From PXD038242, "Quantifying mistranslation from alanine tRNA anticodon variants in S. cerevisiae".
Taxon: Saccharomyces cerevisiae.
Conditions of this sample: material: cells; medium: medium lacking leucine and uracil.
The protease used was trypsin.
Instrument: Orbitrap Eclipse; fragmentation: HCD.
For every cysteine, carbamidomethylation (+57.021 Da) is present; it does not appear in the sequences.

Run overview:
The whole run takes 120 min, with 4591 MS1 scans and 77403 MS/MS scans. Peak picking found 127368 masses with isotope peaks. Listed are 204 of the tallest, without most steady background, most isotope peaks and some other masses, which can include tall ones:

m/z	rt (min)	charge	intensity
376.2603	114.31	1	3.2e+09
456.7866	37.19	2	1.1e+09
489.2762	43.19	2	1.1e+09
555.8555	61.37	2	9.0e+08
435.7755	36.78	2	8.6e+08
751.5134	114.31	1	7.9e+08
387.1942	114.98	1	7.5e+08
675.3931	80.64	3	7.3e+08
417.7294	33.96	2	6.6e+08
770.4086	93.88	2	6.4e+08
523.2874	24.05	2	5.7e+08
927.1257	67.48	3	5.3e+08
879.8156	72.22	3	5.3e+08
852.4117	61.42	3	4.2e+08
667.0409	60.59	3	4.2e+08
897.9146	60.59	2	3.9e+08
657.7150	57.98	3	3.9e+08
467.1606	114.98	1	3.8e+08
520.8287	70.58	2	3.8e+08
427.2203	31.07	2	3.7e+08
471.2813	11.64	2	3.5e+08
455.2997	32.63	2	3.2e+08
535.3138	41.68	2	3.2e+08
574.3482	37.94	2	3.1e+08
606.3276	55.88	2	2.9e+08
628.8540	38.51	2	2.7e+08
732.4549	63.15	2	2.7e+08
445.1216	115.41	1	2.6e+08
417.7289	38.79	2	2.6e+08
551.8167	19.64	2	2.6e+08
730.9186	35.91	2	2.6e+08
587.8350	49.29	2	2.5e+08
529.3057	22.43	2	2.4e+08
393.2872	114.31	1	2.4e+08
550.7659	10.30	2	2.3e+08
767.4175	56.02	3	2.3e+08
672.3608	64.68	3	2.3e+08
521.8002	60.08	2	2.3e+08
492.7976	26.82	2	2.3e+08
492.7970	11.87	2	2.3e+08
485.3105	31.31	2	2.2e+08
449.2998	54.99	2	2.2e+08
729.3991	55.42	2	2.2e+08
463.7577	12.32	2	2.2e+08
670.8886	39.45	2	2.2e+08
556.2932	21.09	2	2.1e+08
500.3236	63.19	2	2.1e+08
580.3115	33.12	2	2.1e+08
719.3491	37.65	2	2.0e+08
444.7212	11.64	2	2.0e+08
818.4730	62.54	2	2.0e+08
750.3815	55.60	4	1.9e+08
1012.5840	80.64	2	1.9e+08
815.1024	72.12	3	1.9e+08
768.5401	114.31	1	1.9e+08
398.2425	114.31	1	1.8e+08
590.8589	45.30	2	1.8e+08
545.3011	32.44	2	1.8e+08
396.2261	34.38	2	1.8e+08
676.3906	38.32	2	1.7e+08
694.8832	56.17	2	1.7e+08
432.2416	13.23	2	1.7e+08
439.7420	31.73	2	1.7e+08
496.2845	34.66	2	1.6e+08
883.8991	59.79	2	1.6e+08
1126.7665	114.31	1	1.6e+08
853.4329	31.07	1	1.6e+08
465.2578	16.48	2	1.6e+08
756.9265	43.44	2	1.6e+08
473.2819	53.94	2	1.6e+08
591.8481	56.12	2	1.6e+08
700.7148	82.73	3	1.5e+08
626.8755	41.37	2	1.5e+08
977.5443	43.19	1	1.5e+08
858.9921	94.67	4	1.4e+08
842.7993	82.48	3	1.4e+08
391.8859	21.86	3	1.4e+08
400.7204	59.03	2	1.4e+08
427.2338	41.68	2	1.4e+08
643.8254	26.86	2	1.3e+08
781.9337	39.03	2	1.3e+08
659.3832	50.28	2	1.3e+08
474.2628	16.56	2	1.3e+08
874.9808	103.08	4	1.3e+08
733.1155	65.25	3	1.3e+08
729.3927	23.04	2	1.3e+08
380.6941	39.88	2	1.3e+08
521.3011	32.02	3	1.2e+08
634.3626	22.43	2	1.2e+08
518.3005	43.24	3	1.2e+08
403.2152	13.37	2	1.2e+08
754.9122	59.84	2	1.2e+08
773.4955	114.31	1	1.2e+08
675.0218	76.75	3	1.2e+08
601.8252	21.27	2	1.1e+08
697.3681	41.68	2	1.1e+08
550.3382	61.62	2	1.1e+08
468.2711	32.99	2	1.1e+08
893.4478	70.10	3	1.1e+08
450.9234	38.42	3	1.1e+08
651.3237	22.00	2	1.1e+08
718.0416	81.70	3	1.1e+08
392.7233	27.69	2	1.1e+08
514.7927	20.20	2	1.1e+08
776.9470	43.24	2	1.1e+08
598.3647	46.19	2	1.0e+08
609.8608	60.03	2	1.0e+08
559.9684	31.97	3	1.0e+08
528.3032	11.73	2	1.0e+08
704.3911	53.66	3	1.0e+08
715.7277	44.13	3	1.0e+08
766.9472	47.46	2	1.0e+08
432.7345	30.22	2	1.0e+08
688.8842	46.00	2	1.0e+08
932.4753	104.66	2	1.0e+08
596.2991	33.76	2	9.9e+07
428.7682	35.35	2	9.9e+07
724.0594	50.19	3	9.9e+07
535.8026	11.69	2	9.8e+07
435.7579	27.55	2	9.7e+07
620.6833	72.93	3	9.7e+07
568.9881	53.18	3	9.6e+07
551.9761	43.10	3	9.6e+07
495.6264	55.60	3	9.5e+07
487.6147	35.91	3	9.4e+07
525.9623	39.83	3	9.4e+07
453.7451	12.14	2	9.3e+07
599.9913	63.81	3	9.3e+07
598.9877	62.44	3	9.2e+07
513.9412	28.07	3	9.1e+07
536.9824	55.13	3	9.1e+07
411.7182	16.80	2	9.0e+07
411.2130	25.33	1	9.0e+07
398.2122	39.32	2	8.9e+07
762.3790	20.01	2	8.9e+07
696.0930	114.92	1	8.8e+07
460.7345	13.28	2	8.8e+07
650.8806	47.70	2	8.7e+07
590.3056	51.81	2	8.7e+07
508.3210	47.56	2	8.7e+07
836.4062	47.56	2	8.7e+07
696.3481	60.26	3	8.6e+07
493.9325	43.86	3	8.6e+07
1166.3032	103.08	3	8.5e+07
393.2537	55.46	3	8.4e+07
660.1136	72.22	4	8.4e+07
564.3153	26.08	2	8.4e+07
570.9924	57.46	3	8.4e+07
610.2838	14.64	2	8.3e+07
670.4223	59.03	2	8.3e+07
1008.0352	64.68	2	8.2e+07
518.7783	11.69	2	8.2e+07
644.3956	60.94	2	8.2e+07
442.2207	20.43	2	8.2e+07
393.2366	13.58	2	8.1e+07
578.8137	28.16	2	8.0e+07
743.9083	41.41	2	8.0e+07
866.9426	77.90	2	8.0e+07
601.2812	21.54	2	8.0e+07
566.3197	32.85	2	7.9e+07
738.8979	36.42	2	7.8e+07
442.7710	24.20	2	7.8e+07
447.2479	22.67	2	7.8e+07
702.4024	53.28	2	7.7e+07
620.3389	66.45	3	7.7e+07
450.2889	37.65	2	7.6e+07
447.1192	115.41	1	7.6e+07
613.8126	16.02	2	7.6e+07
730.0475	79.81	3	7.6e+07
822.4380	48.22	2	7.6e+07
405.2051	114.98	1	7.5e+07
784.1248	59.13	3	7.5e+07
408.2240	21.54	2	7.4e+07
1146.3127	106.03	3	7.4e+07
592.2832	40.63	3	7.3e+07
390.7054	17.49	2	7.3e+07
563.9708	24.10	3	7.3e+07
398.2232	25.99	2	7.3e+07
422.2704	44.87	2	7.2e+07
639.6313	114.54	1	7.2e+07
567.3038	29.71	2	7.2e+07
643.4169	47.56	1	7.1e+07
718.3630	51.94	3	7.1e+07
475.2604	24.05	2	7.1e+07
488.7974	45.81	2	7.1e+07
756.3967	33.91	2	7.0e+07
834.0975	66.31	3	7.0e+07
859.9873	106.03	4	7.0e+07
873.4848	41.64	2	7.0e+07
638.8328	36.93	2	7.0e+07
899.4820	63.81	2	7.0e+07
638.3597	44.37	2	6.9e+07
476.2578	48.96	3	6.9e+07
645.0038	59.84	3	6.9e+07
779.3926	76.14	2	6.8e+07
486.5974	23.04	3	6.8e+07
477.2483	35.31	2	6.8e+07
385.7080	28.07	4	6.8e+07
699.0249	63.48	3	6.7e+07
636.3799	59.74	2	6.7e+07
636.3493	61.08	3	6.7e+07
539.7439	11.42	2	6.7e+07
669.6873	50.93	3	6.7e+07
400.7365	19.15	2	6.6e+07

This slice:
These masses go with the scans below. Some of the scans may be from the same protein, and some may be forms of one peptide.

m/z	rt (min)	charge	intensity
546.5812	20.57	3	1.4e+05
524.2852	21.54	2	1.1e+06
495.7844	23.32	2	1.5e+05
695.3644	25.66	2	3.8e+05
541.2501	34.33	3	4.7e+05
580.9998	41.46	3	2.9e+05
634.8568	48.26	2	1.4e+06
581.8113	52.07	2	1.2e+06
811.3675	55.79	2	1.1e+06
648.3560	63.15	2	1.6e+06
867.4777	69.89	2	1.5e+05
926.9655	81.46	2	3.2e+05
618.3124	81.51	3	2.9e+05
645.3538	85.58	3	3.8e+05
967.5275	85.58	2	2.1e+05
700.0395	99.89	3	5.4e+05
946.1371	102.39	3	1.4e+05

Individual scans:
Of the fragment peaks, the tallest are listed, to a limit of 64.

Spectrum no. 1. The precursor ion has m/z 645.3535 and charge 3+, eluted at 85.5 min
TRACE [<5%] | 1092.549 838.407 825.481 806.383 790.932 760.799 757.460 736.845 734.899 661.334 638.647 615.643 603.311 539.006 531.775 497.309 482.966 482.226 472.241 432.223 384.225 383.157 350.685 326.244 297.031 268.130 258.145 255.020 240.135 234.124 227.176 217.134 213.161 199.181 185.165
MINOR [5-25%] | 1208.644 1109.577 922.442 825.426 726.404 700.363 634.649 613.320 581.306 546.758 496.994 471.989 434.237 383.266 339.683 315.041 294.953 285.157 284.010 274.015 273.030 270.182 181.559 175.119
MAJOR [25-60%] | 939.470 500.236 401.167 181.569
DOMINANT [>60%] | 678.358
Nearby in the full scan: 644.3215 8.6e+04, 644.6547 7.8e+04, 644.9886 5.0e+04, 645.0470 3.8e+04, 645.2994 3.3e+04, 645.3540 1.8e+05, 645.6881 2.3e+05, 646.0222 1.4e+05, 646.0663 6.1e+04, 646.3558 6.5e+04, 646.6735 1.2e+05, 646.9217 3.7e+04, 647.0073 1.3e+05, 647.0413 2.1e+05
Sequence: DDK(+42.01)VILVK(+42.01)NFPFGTTR
Estimated confidence: 90%
From: Multiple RNA-binding domain-containing protein 1 (MRD1, Q06106)
Marked peaks: 175.119 [y1]; 185.165 [int VI-CO]; 199.181 [int IL-CO]; 213.161 [int VI]; 227.176 [int IL]; 270.182 [int K(+42.01)V]; 285.157 [int K(+42.01)N]; 326.244 [int VIL]; 339.683 [y6²⁺]; 383.157 [b3-H2O]; 383.266 [int K(+42.01)VI]; 384.225 [int VK(+42.01)N]; 401.167 [b3]; 432.223 [int K(+42.01)NF]; 434.237 [y4]; 472.241 [a4]; 482.226 [b4-H2O]; 497.309 [int LVK(+42.01)N]; 500.236 [b4]; 581.306 [y5]; 613.320 [b5]; 661.334 [y6-NH3]; 678.358 [y6]; 726.404 [b6]; 825.426 [y7]; 825.481 [b7]; 922.442 [y8-NH3]; 939.470 [y8]; 1092.549 [y9-NH3]; 1109.577 [y9]; 1208.644 [y10]

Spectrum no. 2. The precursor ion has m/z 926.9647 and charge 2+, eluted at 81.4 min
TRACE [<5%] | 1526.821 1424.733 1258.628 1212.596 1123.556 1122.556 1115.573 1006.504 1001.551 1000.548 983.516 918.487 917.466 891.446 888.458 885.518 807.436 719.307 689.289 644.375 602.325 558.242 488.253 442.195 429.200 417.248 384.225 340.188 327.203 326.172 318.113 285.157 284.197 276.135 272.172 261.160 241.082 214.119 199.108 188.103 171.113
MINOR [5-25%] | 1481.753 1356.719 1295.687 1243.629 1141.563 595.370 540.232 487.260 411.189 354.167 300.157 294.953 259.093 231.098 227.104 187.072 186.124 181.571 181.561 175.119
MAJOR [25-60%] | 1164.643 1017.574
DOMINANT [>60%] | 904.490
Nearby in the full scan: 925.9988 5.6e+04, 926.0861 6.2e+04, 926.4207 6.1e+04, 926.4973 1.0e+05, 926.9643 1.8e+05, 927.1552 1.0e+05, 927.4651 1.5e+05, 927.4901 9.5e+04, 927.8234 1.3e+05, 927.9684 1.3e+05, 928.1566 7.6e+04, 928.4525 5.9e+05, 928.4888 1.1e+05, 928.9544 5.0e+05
Sequence: EELGEMFLPYGK(+42.01)LER
Estimated confidence: 99%
From: Multiple RNA-binding domain-containing protein 1 (MRD1, Q06106)
Marked peaks: 171.113 [int LG]; 175.119 [y1]; 187.072 [int GE]; 231.098 [a2]; 241.082 [b2-H2O]; 259.093 [b2]; 261.160 [int FL]; 284.197 [int K(+42.01)L]; 300.157 [int ELG]; 318.113 [int GEM]; 354.167 [b3-H2O]; 411.189 [b4-H2O]; 417.248 [y3]; 429.200 [b4]; 488.253 [int PYGK(+42.01)]; 540.232 [b5-H2O]; 558.242 [b5]; 644.375 [y5]; 689.289 [b6]; 807.436 [y6]; 904.490 [y7]; 1000.548 [y8-NH3]; 1001.551 [y8-NH3 13C]; 1017.574 [y8]; 1164.643 [y9]; 1295.687 [y10]; 1424.733 [y11]; 1481.753 [y12]

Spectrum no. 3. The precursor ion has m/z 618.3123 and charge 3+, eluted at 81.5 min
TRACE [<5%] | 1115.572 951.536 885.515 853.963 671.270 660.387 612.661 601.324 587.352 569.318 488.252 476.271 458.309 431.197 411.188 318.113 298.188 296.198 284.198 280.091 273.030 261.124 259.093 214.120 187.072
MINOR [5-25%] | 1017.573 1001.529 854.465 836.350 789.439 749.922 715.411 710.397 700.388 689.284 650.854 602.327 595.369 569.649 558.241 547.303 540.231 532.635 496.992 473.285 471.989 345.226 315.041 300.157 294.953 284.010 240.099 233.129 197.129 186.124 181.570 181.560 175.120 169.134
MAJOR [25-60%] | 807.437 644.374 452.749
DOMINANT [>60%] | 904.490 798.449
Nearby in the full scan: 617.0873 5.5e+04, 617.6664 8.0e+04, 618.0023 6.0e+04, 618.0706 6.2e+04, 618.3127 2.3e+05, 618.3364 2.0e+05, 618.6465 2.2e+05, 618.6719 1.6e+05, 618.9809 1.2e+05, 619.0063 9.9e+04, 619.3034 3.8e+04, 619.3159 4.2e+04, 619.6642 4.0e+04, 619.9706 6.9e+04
Same neutral mass as scan 2, at another charge and at about the same time. Shared peaks include scan 2's b2, b5, b6, y1, y5, y6, y7 and y8.
Sequence: EELGEMFLPYGK(+42.01)LER
Estimated confidence: 99%
From: Multiple RNA-binding domain-containing protein 1 (MRD1, Q06106)
Marked peaks: 175.120 [y1]; 259.093 [b2]; 300.157 [int ELG]; 318.113 [int GEM]; 411.188 [b4-H2O]; 431.197 [int LGEM]; 452.749 [y7²⁺]; 488.252 [int PYGK(+42.01)]; 540.231 [b5-H2O]; 558.241 [b5]; 587.352 [y4]; 644.374 [y5]; 671.270 [b6-H2O]; 689.284 [b6]; 807.437 [y6]; 836.350 [b7]; 904.490 [y7]; 1017.573 [y8]

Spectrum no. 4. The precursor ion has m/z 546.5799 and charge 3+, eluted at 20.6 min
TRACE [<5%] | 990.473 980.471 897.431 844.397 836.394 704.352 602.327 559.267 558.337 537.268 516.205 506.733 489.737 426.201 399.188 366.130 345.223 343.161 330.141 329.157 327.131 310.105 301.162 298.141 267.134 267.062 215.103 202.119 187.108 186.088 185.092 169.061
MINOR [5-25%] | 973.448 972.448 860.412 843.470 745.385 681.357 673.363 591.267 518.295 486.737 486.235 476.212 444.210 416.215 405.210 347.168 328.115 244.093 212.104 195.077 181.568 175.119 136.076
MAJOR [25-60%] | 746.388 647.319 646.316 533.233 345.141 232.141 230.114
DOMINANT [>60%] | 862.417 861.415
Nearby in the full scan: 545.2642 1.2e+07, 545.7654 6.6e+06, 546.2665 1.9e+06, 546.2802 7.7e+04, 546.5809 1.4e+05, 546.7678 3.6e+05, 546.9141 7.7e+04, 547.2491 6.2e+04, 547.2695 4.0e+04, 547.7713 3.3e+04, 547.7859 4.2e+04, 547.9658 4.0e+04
Sequence: NQDVHM(+15.99)SEYITER
Estimated confidence: 90%
From: MAP kinase kinase PBS2 (PBS2, P08018)
Marked peaks: 136.076 [immonium Y]; 175.119 [y1]; 330.141 [a3]; 405.210 [y3]; 518.295 [y4]; 559.267 [y9-CH4SO²⁺]; 591.267 [y9²⁺]; 681.357 [y5]; 897.431 [y7]; 980.471 [y8-CH4SO]

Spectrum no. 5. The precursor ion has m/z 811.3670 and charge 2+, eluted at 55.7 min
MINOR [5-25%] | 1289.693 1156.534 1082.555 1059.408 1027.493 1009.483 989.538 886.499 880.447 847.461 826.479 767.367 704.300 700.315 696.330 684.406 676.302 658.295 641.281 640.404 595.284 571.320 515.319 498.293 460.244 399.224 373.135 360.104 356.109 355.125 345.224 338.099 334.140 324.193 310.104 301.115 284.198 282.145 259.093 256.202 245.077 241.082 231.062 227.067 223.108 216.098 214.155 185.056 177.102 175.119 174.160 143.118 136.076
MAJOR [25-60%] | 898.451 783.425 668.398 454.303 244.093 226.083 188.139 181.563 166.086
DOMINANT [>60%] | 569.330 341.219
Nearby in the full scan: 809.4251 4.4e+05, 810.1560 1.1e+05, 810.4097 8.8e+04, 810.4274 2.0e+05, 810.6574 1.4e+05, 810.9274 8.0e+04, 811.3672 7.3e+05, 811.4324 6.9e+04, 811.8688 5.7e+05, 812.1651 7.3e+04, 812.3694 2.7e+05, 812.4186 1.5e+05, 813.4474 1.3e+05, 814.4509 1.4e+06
Sequence: K(+42.01)K(+42.01)LDVDDEENEGF
Estimated confidence: 80%
Not ruled out: (+42.01)-K(+42.01)KLDVDDEENEGF (prob. 5%); other (prob. 15%)
From: Multiple RNA-binding domain-containing protein 1 (MRD1, Q06106)
Marked peaks (top candidate): 143.118 [a1]; 166.086 [y1]; 216.098 [int EN-CO]; 223.108 [y2]; 226.083 [int EN-H2O]; 227.067 [int DE-H2O]; 231.062 [int DD]; 241.082 [int EE-H2O]; 244.093 [int EN]; 245.077 [int DE]; 256.202 [int K(+42.01)L-CO]; 259.093 [int EE]; 284.198 [int K(+42.01)L]; 301.115 [int NEG]; 324.193 [b2-NH3]; 334.140 [y3-H2O]; 341.219 [b2]; 355.125 [int EEN-H2O]; 360.104 [int DDE]; 373.135 [int EEN]; 399.224 [int K(+42.01)LD]; 454.303 [b3]; 498.293 [int K(+42.01)LDV]; 569.330 [b4]; 640.404 [a5]; 668.398 [b5]; 700.315 [b11²⁺]; 783.425 [b6]; 880.447 [b7-H2O]; 898.451 [b7]; 1009.483 [b8-H2O]; 1027.493 [b8]; 1156.534 [b9]

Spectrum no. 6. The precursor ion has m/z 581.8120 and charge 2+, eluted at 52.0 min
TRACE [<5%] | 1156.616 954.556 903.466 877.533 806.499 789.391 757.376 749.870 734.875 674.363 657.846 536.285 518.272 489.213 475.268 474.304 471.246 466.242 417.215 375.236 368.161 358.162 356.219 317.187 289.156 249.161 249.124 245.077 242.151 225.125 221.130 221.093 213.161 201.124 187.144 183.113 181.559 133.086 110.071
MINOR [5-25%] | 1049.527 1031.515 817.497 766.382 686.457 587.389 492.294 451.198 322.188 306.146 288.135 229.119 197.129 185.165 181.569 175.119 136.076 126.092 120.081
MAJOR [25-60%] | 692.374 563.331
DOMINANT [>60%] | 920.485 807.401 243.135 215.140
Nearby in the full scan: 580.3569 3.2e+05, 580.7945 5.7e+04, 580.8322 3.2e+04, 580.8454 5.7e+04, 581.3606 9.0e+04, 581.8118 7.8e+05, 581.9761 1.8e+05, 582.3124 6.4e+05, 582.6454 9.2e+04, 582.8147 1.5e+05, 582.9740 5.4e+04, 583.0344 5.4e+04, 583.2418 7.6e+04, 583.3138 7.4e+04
Sequence: LELDEAK(+42.01)FR
Estimated confidence: 99%
From: MAP kinase kinase PBS2 (PBS2, P08018)
Marked peaks: 120.081 [immonium F]; 126.092 [immonium K(ac)-NH3]; 175.119 [y1]; 201.124 [int LD-CO]; 215.140 [a2]; 225.125 [b2-H2O]; 229.119 [int LD]; 242.151 [int AK(+42.01)]; 243.135 [b2]; 245.077 [int DE]; 322.188 [y2]; 356.219 [b3]; 358.162 [int ELD]; 471.246 [b4]; 475.268 [y3-NH3]; 492.294 [y3]; 563.331 [y4]; 674.363 [y5-H2O]; 692.374 [y5]; 789.391 [y6-H2O]; 807.401 [y6]; 903.466 [y7-NH3]; 920.485 [y7]; 1031.515 [y8-H2O]; 1049.527 [y8]

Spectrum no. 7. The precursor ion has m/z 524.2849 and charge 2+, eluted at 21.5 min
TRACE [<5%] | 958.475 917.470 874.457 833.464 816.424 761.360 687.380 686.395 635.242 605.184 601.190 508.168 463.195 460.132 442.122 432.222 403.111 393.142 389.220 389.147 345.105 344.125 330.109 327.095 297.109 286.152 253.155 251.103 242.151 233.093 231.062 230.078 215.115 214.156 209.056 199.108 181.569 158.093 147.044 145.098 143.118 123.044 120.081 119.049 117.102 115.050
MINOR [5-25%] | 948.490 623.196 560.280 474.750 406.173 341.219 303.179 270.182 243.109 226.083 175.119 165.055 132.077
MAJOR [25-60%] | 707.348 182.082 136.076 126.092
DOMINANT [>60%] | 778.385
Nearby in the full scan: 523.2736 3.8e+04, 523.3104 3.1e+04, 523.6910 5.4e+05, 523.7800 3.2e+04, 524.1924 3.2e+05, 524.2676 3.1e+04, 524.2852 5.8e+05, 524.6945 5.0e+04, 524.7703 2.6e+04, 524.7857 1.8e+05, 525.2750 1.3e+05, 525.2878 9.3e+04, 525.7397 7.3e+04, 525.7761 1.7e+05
Sequence: VK(+42.01)AFQEQR
Estimated confidence: 99%
From: MAP kinase kinase PBS2 (PBS2, P08018)
Marked peaks: 120.081 [immonium F]; 126.092 [immonium K(ac)-NH3]; 143.118 [immonium K(ac)]; 158.093 [y1-NH3]; 175.119 [y1]; 214.156 [int K(+42.01)A-CO]; 242.151 [int K(+42.01)A]; 253.155 [b2-NH3]; 270.182 [b2]; 286.152 [y2-NH3]; 303.179 [y2]; 341.219 [b3]; 389.220 [int K(+42.01)AF]; 432.222 [y3]; 474.750 [y7²⁺]; 560.280 [y4]; 707.348 [y5]; 761.360 [y6-NH3]; 778.385 [y6]; 948.490 [y7]

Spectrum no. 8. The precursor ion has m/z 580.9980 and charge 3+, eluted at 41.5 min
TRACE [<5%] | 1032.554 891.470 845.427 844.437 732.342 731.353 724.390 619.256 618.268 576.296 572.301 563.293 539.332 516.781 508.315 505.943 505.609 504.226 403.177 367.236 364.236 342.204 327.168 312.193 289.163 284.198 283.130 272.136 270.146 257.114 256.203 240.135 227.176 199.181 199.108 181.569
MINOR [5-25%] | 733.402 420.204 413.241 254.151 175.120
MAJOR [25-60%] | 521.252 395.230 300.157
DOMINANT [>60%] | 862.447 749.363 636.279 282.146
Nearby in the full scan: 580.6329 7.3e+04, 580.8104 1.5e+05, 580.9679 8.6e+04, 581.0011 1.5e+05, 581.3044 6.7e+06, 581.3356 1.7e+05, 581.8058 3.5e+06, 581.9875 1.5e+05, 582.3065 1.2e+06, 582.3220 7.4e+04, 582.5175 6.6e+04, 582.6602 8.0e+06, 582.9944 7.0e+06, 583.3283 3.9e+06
Sequence: not identified

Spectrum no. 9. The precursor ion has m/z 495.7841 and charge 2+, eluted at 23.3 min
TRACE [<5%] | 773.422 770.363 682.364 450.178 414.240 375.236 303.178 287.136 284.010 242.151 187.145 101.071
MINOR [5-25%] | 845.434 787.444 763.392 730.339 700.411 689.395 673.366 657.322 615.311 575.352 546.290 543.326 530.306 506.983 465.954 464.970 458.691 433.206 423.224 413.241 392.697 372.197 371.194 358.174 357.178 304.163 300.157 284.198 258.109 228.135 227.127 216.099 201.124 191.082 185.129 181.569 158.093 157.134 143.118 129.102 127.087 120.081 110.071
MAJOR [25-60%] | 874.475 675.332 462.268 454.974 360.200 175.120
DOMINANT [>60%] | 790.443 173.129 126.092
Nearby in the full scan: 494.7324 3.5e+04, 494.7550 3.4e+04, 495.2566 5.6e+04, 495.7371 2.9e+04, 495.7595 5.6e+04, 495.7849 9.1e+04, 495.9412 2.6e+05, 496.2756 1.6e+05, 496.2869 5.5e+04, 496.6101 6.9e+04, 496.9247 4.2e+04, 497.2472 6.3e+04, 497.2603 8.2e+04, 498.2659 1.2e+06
Sequence: TVTNISTVR
Estimated confidence: 99%
From: Conserved oligomeric Golgi complex subunit 7 (COG7, P53195)
Marked peaks: 158.093 [y1-NH3]; 173.129 [a2]; 175.120 [y1]; 201.124 [b2]; 375.236 [y3]; 462.268 [y4]; 575.352 [y5]; 689.395 [y6]; 773.422 [y7-NH3]; 790.443 [y7]

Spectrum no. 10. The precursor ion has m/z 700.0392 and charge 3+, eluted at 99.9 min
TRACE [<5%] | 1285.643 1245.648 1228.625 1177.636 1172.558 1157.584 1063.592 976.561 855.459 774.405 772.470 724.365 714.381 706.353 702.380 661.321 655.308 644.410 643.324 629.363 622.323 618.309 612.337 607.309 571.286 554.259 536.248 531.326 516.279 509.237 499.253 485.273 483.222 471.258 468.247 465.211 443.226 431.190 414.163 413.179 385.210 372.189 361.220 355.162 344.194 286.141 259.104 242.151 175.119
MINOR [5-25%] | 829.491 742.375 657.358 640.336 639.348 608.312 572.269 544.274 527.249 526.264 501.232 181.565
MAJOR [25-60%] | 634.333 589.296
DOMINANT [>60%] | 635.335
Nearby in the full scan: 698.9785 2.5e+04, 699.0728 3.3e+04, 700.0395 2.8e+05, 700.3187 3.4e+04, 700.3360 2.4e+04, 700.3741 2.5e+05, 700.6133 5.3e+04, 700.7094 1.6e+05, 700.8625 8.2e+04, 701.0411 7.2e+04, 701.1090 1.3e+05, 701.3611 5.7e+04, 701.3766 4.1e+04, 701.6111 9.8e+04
Sequence: K(+42.01)DVFELFNSFGQLK(+42.01)SVR
Estimated confidence: 40%
Not ruled out: other (prob. 60%)
From: Multiple RNA-binding domain-containing protein 1 (MRD1, Q06106), if the peptide is right
Marked peaks: 175.119 [y1]; 286.141 [b2]; 344.194 [y3-NH3]; 361.220 [y3]; 385.210 [b3]; 531.326 [y4]; 644.410 [y5]; 655.308 [b11-NH3²⁺]; 661.321 [b5]; 772.470 [y6]; 774.405 [b6]; 829.491 [y7]; 976.561 [y8]; 1063.592 [y9]; 1177.636 [y10]

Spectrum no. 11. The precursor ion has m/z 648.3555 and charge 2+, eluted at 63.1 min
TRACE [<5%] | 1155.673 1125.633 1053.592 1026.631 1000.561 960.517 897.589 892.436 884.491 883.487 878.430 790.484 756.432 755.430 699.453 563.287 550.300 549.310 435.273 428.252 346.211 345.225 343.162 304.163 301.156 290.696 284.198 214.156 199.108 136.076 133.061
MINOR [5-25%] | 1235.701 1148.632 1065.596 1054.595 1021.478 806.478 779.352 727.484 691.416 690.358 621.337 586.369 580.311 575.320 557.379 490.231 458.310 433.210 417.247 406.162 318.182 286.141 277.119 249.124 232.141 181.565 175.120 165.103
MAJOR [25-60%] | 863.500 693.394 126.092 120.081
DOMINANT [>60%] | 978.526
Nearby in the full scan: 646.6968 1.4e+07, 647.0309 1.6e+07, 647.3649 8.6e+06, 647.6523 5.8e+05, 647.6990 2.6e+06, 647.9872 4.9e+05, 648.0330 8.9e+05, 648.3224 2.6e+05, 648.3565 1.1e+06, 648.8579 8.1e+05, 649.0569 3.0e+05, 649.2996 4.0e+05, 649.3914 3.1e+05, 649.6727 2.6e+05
Sequence: FK(+42.01)DGIIYLER
Estimated confidence: 99%
From: Multiple RNA-binding domain-containing protein 1 (MRD1, Q06106)
Marked peaks: 120.081 [immonium F]; 126.092 [immonium K(ac)-NH3]; 136.076 [immonium Y]; 175.120 [y1]; 284.198 [int GII]; 286.141 [int K(+42.01)D]; 301.156 [b2-NH3]; 304.163 [y2]; 318.182 [b2]; 343.162 [int K(+42.01)DG]; 417.247 [y3]; 433.210 [b3]; 490.231 [b4]; 563.287 [y4-NH3]; 580.311 [y4]; 693.394 [y5]; 806.478 [y6]; 863.500 [y7]; 960.517 [y8-H2O]; 978.526 [y8]; 1148.632 [y9]

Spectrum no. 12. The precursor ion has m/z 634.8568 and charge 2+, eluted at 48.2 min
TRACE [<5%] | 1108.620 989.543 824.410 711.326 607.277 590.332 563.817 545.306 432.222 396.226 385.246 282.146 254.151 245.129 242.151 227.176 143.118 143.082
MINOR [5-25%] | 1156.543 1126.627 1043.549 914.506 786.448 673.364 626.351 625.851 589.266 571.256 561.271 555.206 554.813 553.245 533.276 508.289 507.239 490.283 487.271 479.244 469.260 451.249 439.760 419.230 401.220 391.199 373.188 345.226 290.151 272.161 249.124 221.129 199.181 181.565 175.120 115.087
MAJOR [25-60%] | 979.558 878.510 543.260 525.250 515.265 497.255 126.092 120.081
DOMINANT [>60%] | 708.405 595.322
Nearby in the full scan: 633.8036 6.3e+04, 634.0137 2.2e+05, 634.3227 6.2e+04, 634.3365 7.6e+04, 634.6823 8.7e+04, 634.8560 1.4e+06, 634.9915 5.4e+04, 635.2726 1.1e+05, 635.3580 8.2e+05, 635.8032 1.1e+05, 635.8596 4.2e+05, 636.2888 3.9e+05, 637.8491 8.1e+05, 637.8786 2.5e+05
Sequence: AAFTK(+42.01)LSYK(+42.01)R
Estimated confidence: 90%
From: Multiple RNA-binding domain-containing protein 1 (MRD1, Q06106)
Marked peaks: 115.087 [a2]; 120.081 [immonium F]; 126.092 [immonium K(ac)-NH3]; 143.082 [b2]; 143.118 [immonium K(ac)]; 175.120 [y1]; 221.129 [int FT-CO]; 249.124 [int FT]; 254.151 [int TK(+42.01)-H2O]; 272.161 [int TK(+42.01)]; 290.151 [b3]; 345.226 [y2]; 373.188 [b4-H2O]; 385.246 [int TK(+42.01)L]; 391.199 [b4]; 401.220 [int FTK(+42.01)-H2O]; 419.230 [int FTK(+42.01)]; 439.760 [y6²⁺]; 490.283 [y7²⁺]; 508.289 [y3]; 554.813 [y8-H2O²⁺]; 563.817 [y8²⁺]; 590.332 [y9-H2O²⁺]; 595.322 [y4]; 625.851 [precursor-H2O²⁺]; 626.351 [precursor-H2O²⁺ 13C]; 708.405 [y5]; 878.510 [y6]; 979.558 [y7]; 1108.620 [y8-H2O]; 1126.627 [y8]

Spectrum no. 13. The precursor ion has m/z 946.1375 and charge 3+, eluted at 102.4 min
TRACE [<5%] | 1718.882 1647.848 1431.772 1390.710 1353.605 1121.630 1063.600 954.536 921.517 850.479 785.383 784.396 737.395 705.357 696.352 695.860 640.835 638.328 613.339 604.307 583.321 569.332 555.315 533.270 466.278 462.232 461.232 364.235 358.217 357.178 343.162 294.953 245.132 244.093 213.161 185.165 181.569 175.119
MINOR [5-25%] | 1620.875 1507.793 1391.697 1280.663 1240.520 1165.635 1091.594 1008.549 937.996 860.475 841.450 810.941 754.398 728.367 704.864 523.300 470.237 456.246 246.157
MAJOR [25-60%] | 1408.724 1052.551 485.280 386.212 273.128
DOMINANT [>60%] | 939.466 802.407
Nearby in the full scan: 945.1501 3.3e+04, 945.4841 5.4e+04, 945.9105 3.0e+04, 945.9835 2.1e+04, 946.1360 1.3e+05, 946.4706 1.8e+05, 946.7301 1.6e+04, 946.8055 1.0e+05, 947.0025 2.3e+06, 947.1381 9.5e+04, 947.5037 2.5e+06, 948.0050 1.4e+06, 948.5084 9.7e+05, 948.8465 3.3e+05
Sequence: YPYPPETYDNIFSQLSAIVDGPPPR
Estimated confidence: 90%
From: MAP kinase kinase PBS2 (PBS2, P08018)
Marked peaks: 175.119 [y1]; 466.278 [y4]; 523.300 [y5]; 638.328 [y6]; 737.395 [y7]; 850.479 [y8]; 921.517 [y9]; 1008.549 [y10]; 1121.630 [y11]; 1240.520 [b10]; 1353.605 [b11]

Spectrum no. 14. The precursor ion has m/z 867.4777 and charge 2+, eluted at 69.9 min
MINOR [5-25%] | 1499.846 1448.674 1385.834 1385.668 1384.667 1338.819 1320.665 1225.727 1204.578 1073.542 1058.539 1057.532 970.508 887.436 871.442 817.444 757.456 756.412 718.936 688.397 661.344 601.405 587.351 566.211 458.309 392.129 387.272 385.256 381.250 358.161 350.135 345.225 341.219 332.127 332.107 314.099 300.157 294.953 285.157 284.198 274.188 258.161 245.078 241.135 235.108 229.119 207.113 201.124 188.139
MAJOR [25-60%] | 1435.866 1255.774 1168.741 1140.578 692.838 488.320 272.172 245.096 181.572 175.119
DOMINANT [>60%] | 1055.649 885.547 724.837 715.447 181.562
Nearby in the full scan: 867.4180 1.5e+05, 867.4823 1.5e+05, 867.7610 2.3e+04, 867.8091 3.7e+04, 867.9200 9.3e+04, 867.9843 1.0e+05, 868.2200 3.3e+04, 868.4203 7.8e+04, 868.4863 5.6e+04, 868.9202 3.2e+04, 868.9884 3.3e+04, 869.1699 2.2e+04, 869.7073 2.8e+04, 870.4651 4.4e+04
Sequence: FSDESLK(+42.01)K(+42.01)NLTLVR
Estimated confidence: 90%
From: Putative pyridoxal reductase (YPR127W, Q06494)
Marked peaks: 175.119 [y1]; 207.113 [a2]; 235.108 [b2]; 274.188 [y2]; 314.099 [int SDE-H2O]; 332.107 [int SDE]; 332.127 [b3-H2O]; 350.135 [b3]; 387.272 [y3]; 488.320 [y4]; 566.211 [b5]; 601.405 [y5]; 715.447 [y6]; 885.547 [y7]; 1055.649 [y8]; 1168.741 [y9]; 1255.774 [y10]; 1499.846 [y12]

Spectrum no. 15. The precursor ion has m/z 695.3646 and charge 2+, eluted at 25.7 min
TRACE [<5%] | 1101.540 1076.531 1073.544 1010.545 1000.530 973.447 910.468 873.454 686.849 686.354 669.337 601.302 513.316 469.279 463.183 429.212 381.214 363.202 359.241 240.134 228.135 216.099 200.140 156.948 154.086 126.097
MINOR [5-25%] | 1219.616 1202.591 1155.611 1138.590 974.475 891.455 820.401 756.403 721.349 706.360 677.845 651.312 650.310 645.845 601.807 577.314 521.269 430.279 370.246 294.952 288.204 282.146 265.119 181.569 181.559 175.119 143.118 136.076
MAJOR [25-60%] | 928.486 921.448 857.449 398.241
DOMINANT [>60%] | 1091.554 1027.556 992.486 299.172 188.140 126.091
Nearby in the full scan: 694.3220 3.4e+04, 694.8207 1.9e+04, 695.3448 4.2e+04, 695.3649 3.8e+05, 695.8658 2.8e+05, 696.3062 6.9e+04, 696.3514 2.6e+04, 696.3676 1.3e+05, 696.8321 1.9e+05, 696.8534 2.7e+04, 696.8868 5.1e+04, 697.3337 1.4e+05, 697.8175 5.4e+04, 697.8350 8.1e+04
Sequence: K(+42.01)QVATNEM(+15.99)AALR
Estimated confidence: 99%
From: Multiple RNA-binding domain-containing protein 1 (MRD1, Q06106)
Marked peaks: 126.091 [immonium K(ac)-NH3]; 143.118 [a1]; 175.119 [y1]; 200.140 [int QV-CO]; 216.099 [int TN]; 228.135 [int QV]; 282.146 [b2-NH3]; 288.204 [y2]; 299.172 [b2]; 359.241 [y3]; 370.246 [a3]; 381.214 [b3-NH3]; 398.241 [b3]; 430.279 [y4]; 469.279 [b4]; 513.316 [y5-CH4SO]; 577.314 [y5]; 601.302 [y11-H2O²⁺]; 601.807 [y11-H2O²⁺ 13C]; 686.354 [precursor-H2O²⁺]; 686.849 [precursor-NH3²⁺]; 706.360 [y6]; 756.403 [y7-CH4SO]; 820.401 [y7]; 857.449 [y8-CH4SO]; 921.448 [y8]; 928.486 [y9-CH4SO]; 974.475 [y9-H2O]; 992.486 [y9]; 1027.556 [y10-CH4SO]; 1073.544 [y10-H2O]; 1091.554 [y10]; 1155.611 [y11-CH4SO]; 1202.591 [y11-NH3]; 1219.616 [y11]

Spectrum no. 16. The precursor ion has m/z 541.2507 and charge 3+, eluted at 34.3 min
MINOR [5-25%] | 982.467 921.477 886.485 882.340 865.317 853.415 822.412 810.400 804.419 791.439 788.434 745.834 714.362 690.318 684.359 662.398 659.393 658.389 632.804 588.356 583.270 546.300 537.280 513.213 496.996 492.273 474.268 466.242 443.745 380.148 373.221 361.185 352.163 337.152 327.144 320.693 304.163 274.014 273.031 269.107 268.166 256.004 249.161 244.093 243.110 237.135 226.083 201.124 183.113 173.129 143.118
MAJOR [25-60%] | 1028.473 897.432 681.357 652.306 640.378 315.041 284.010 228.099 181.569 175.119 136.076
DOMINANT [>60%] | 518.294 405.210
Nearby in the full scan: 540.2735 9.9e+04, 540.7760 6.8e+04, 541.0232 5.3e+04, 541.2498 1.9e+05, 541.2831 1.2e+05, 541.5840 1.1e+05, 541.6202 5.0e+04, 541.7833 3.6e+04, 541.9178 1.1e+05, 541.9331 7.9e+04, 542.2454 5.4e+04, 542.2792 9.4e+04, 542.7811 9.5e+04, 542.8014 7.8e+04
Compared with scan 4, the neutral mass is about 15.99 Da lighter. The peaks in common include scan 4's y1, y3, y4, y5 and y7. Shifted by that mass, divided by the ion's charge: scan 4's y9²⁺ to 583.270.
Sequence: NQDVHMSEYITER
Estimated confidence: 99%
From: MAP kinase kinase PBS2 (PBS2, P08018)
Marked peaks: 136.076 [immonium Y]; 175.119 [y1]; 226.083 [b2-NH3]; 237.135 [int VH]; 243.110 [b2]; 244.093 [int QD]; 269.107 [int HM]; 304.163 [y2]; 352.163 [int DVH]; 380.148 [int SEY]; 405.210 [y3]; 518.294 [y4]; 583.270 [y9²⁺]; 632.804 [y10²⁺]; 681.357 [y5]; 690.318 [y11²⁺]; 745.834 [y12-NH3²⁺]; 810.400 [y6]; 897.432 [y7]; 1028.473 [y8]

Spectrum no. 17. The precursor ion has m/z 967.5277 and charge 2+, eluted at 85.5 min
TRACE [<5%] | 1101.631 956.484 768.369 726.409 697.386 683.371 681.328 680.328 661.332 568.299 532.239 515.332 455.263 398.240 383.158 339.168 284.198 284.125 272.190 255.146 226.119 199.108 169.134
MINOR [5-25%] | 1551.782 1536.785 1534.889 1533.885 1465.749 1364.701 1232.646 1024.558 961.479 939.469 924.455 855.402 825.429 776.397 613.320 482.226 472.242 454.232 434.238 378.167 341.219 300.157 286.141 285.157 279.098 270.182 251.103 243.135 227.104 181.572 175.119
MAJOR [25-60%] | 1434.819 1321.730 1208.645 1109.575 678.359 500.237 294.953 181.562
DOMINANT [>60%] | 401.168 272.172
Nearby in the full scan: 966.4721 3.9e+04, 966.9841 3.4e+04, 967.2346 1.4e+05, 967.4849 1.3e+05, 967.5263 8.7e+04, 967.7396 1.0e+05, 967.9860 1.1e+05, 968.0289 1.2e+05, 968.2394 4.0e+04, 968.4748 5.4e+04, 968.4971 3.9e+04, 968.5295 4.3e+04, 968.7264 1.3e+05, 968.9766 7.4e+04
Same neutral mass as scan 1, in a different charge state and at about the same time. Shared peaks include scan 1's b6, y1, y4, y6, y7, y8, y9 and y10.
Sequence: DDK(+42.01)VILVK(+42.01)NFPFGTTR
Estimated confidence: 90%
From: Multiple RNA-binding domain-containing protein 1 (MRD1, Q06106)
Marked peaks: 175.119 [y1]; 270.182 [int K(+42.01)V]; 285.157 [int K(+42.01)N]; 286.141 [int DK(+42.01)]; 383.158 [b3-H2O]; 401.168 [b3]; 434.238 [y4]; 472.242 [a4]; 482.226 [b4-H2O]; 500.237 [b4]; 613.320 [b5]; 661.332 [y6-NH3]; 678.359 [y6]; 726.409 [b6]; 825.429 [y7]; 939.469 [y8]; 1109.575 [y9]; 1208.645 [y10]; 1321.730 [y11]; 1434.819 [y12]; 1533.885 [y13]; 1534.889 [y13 13C]

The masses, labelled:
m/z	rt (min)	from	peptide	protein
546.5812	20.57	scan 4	NQDVHM(+15.99)SEYITER	PBS2
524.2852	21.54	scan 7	VK(+42.01)AFQEQR	PBS2
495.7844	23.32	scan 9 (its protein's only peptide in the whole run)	TVTNISTVR	COG7 (rests on one peptide)
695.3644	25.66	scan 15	K(+42.01)QVATNEM(+15.99)AALR	MRD1
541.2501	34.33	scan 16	NQDVHMSEYITER	PBS2
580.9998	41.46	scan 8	no label	-
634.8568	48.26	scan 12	AAFTK(+42.01)LSYK(+42.01)R	MRD1
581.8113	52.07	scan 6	LELDEAK(+42.01)FR	PBS2
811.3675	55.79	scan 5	K(+42.01)K(+42.01)LDVDDEENEGF (site uncertain)	MRD1
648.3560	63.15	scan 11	FK(+42.01)DGIIYLER	MRD1
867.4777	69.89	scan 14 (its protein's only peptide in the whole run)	FSDESLK(+42.01)K(+42.01)NLTLVR	YPR127W (rests on one peptide)
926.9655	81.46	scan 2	EELGEMFLPYGK(+42.01)LER	MRD1
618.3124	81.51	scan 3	EELGEMFLPYGK(+42.01)LER	MRD1
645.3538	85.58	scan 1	DDK(+42.01)VILVK(+42.01)NFPFGTTR	MRD1
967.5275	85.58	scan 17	DDK(+42.01)VILVK(+42.01)NFPFGTTR	MRD1
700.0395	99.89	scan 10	K(+42.01)DVFELFNSFGQLK(+42.01)SVR (only a guess)	MRD1, if the peptide is right
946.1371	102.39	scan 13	YPYPPETYDNIFSQLSAIVDGPPPR	PBS2

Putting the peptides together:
- Scans 1, 2, 3, 5, 11, 12, 15 and 17: 6 peptides of Multiple RNA-binding domain-containing protein 1 (MRD1, Q06106). These scans cover residues 530-560, 582-601, 858-869 and 875-887 of its 887 residues. Scan 10 may belong here too.
- Scans 4, 6, 7, 13 and 16: 4 peptides of MAP kinase kinase PBS2 (PBS2, P08018). These scans cover residues 54-61, 393-401, 562-586 and 628-640 of its 668 residues.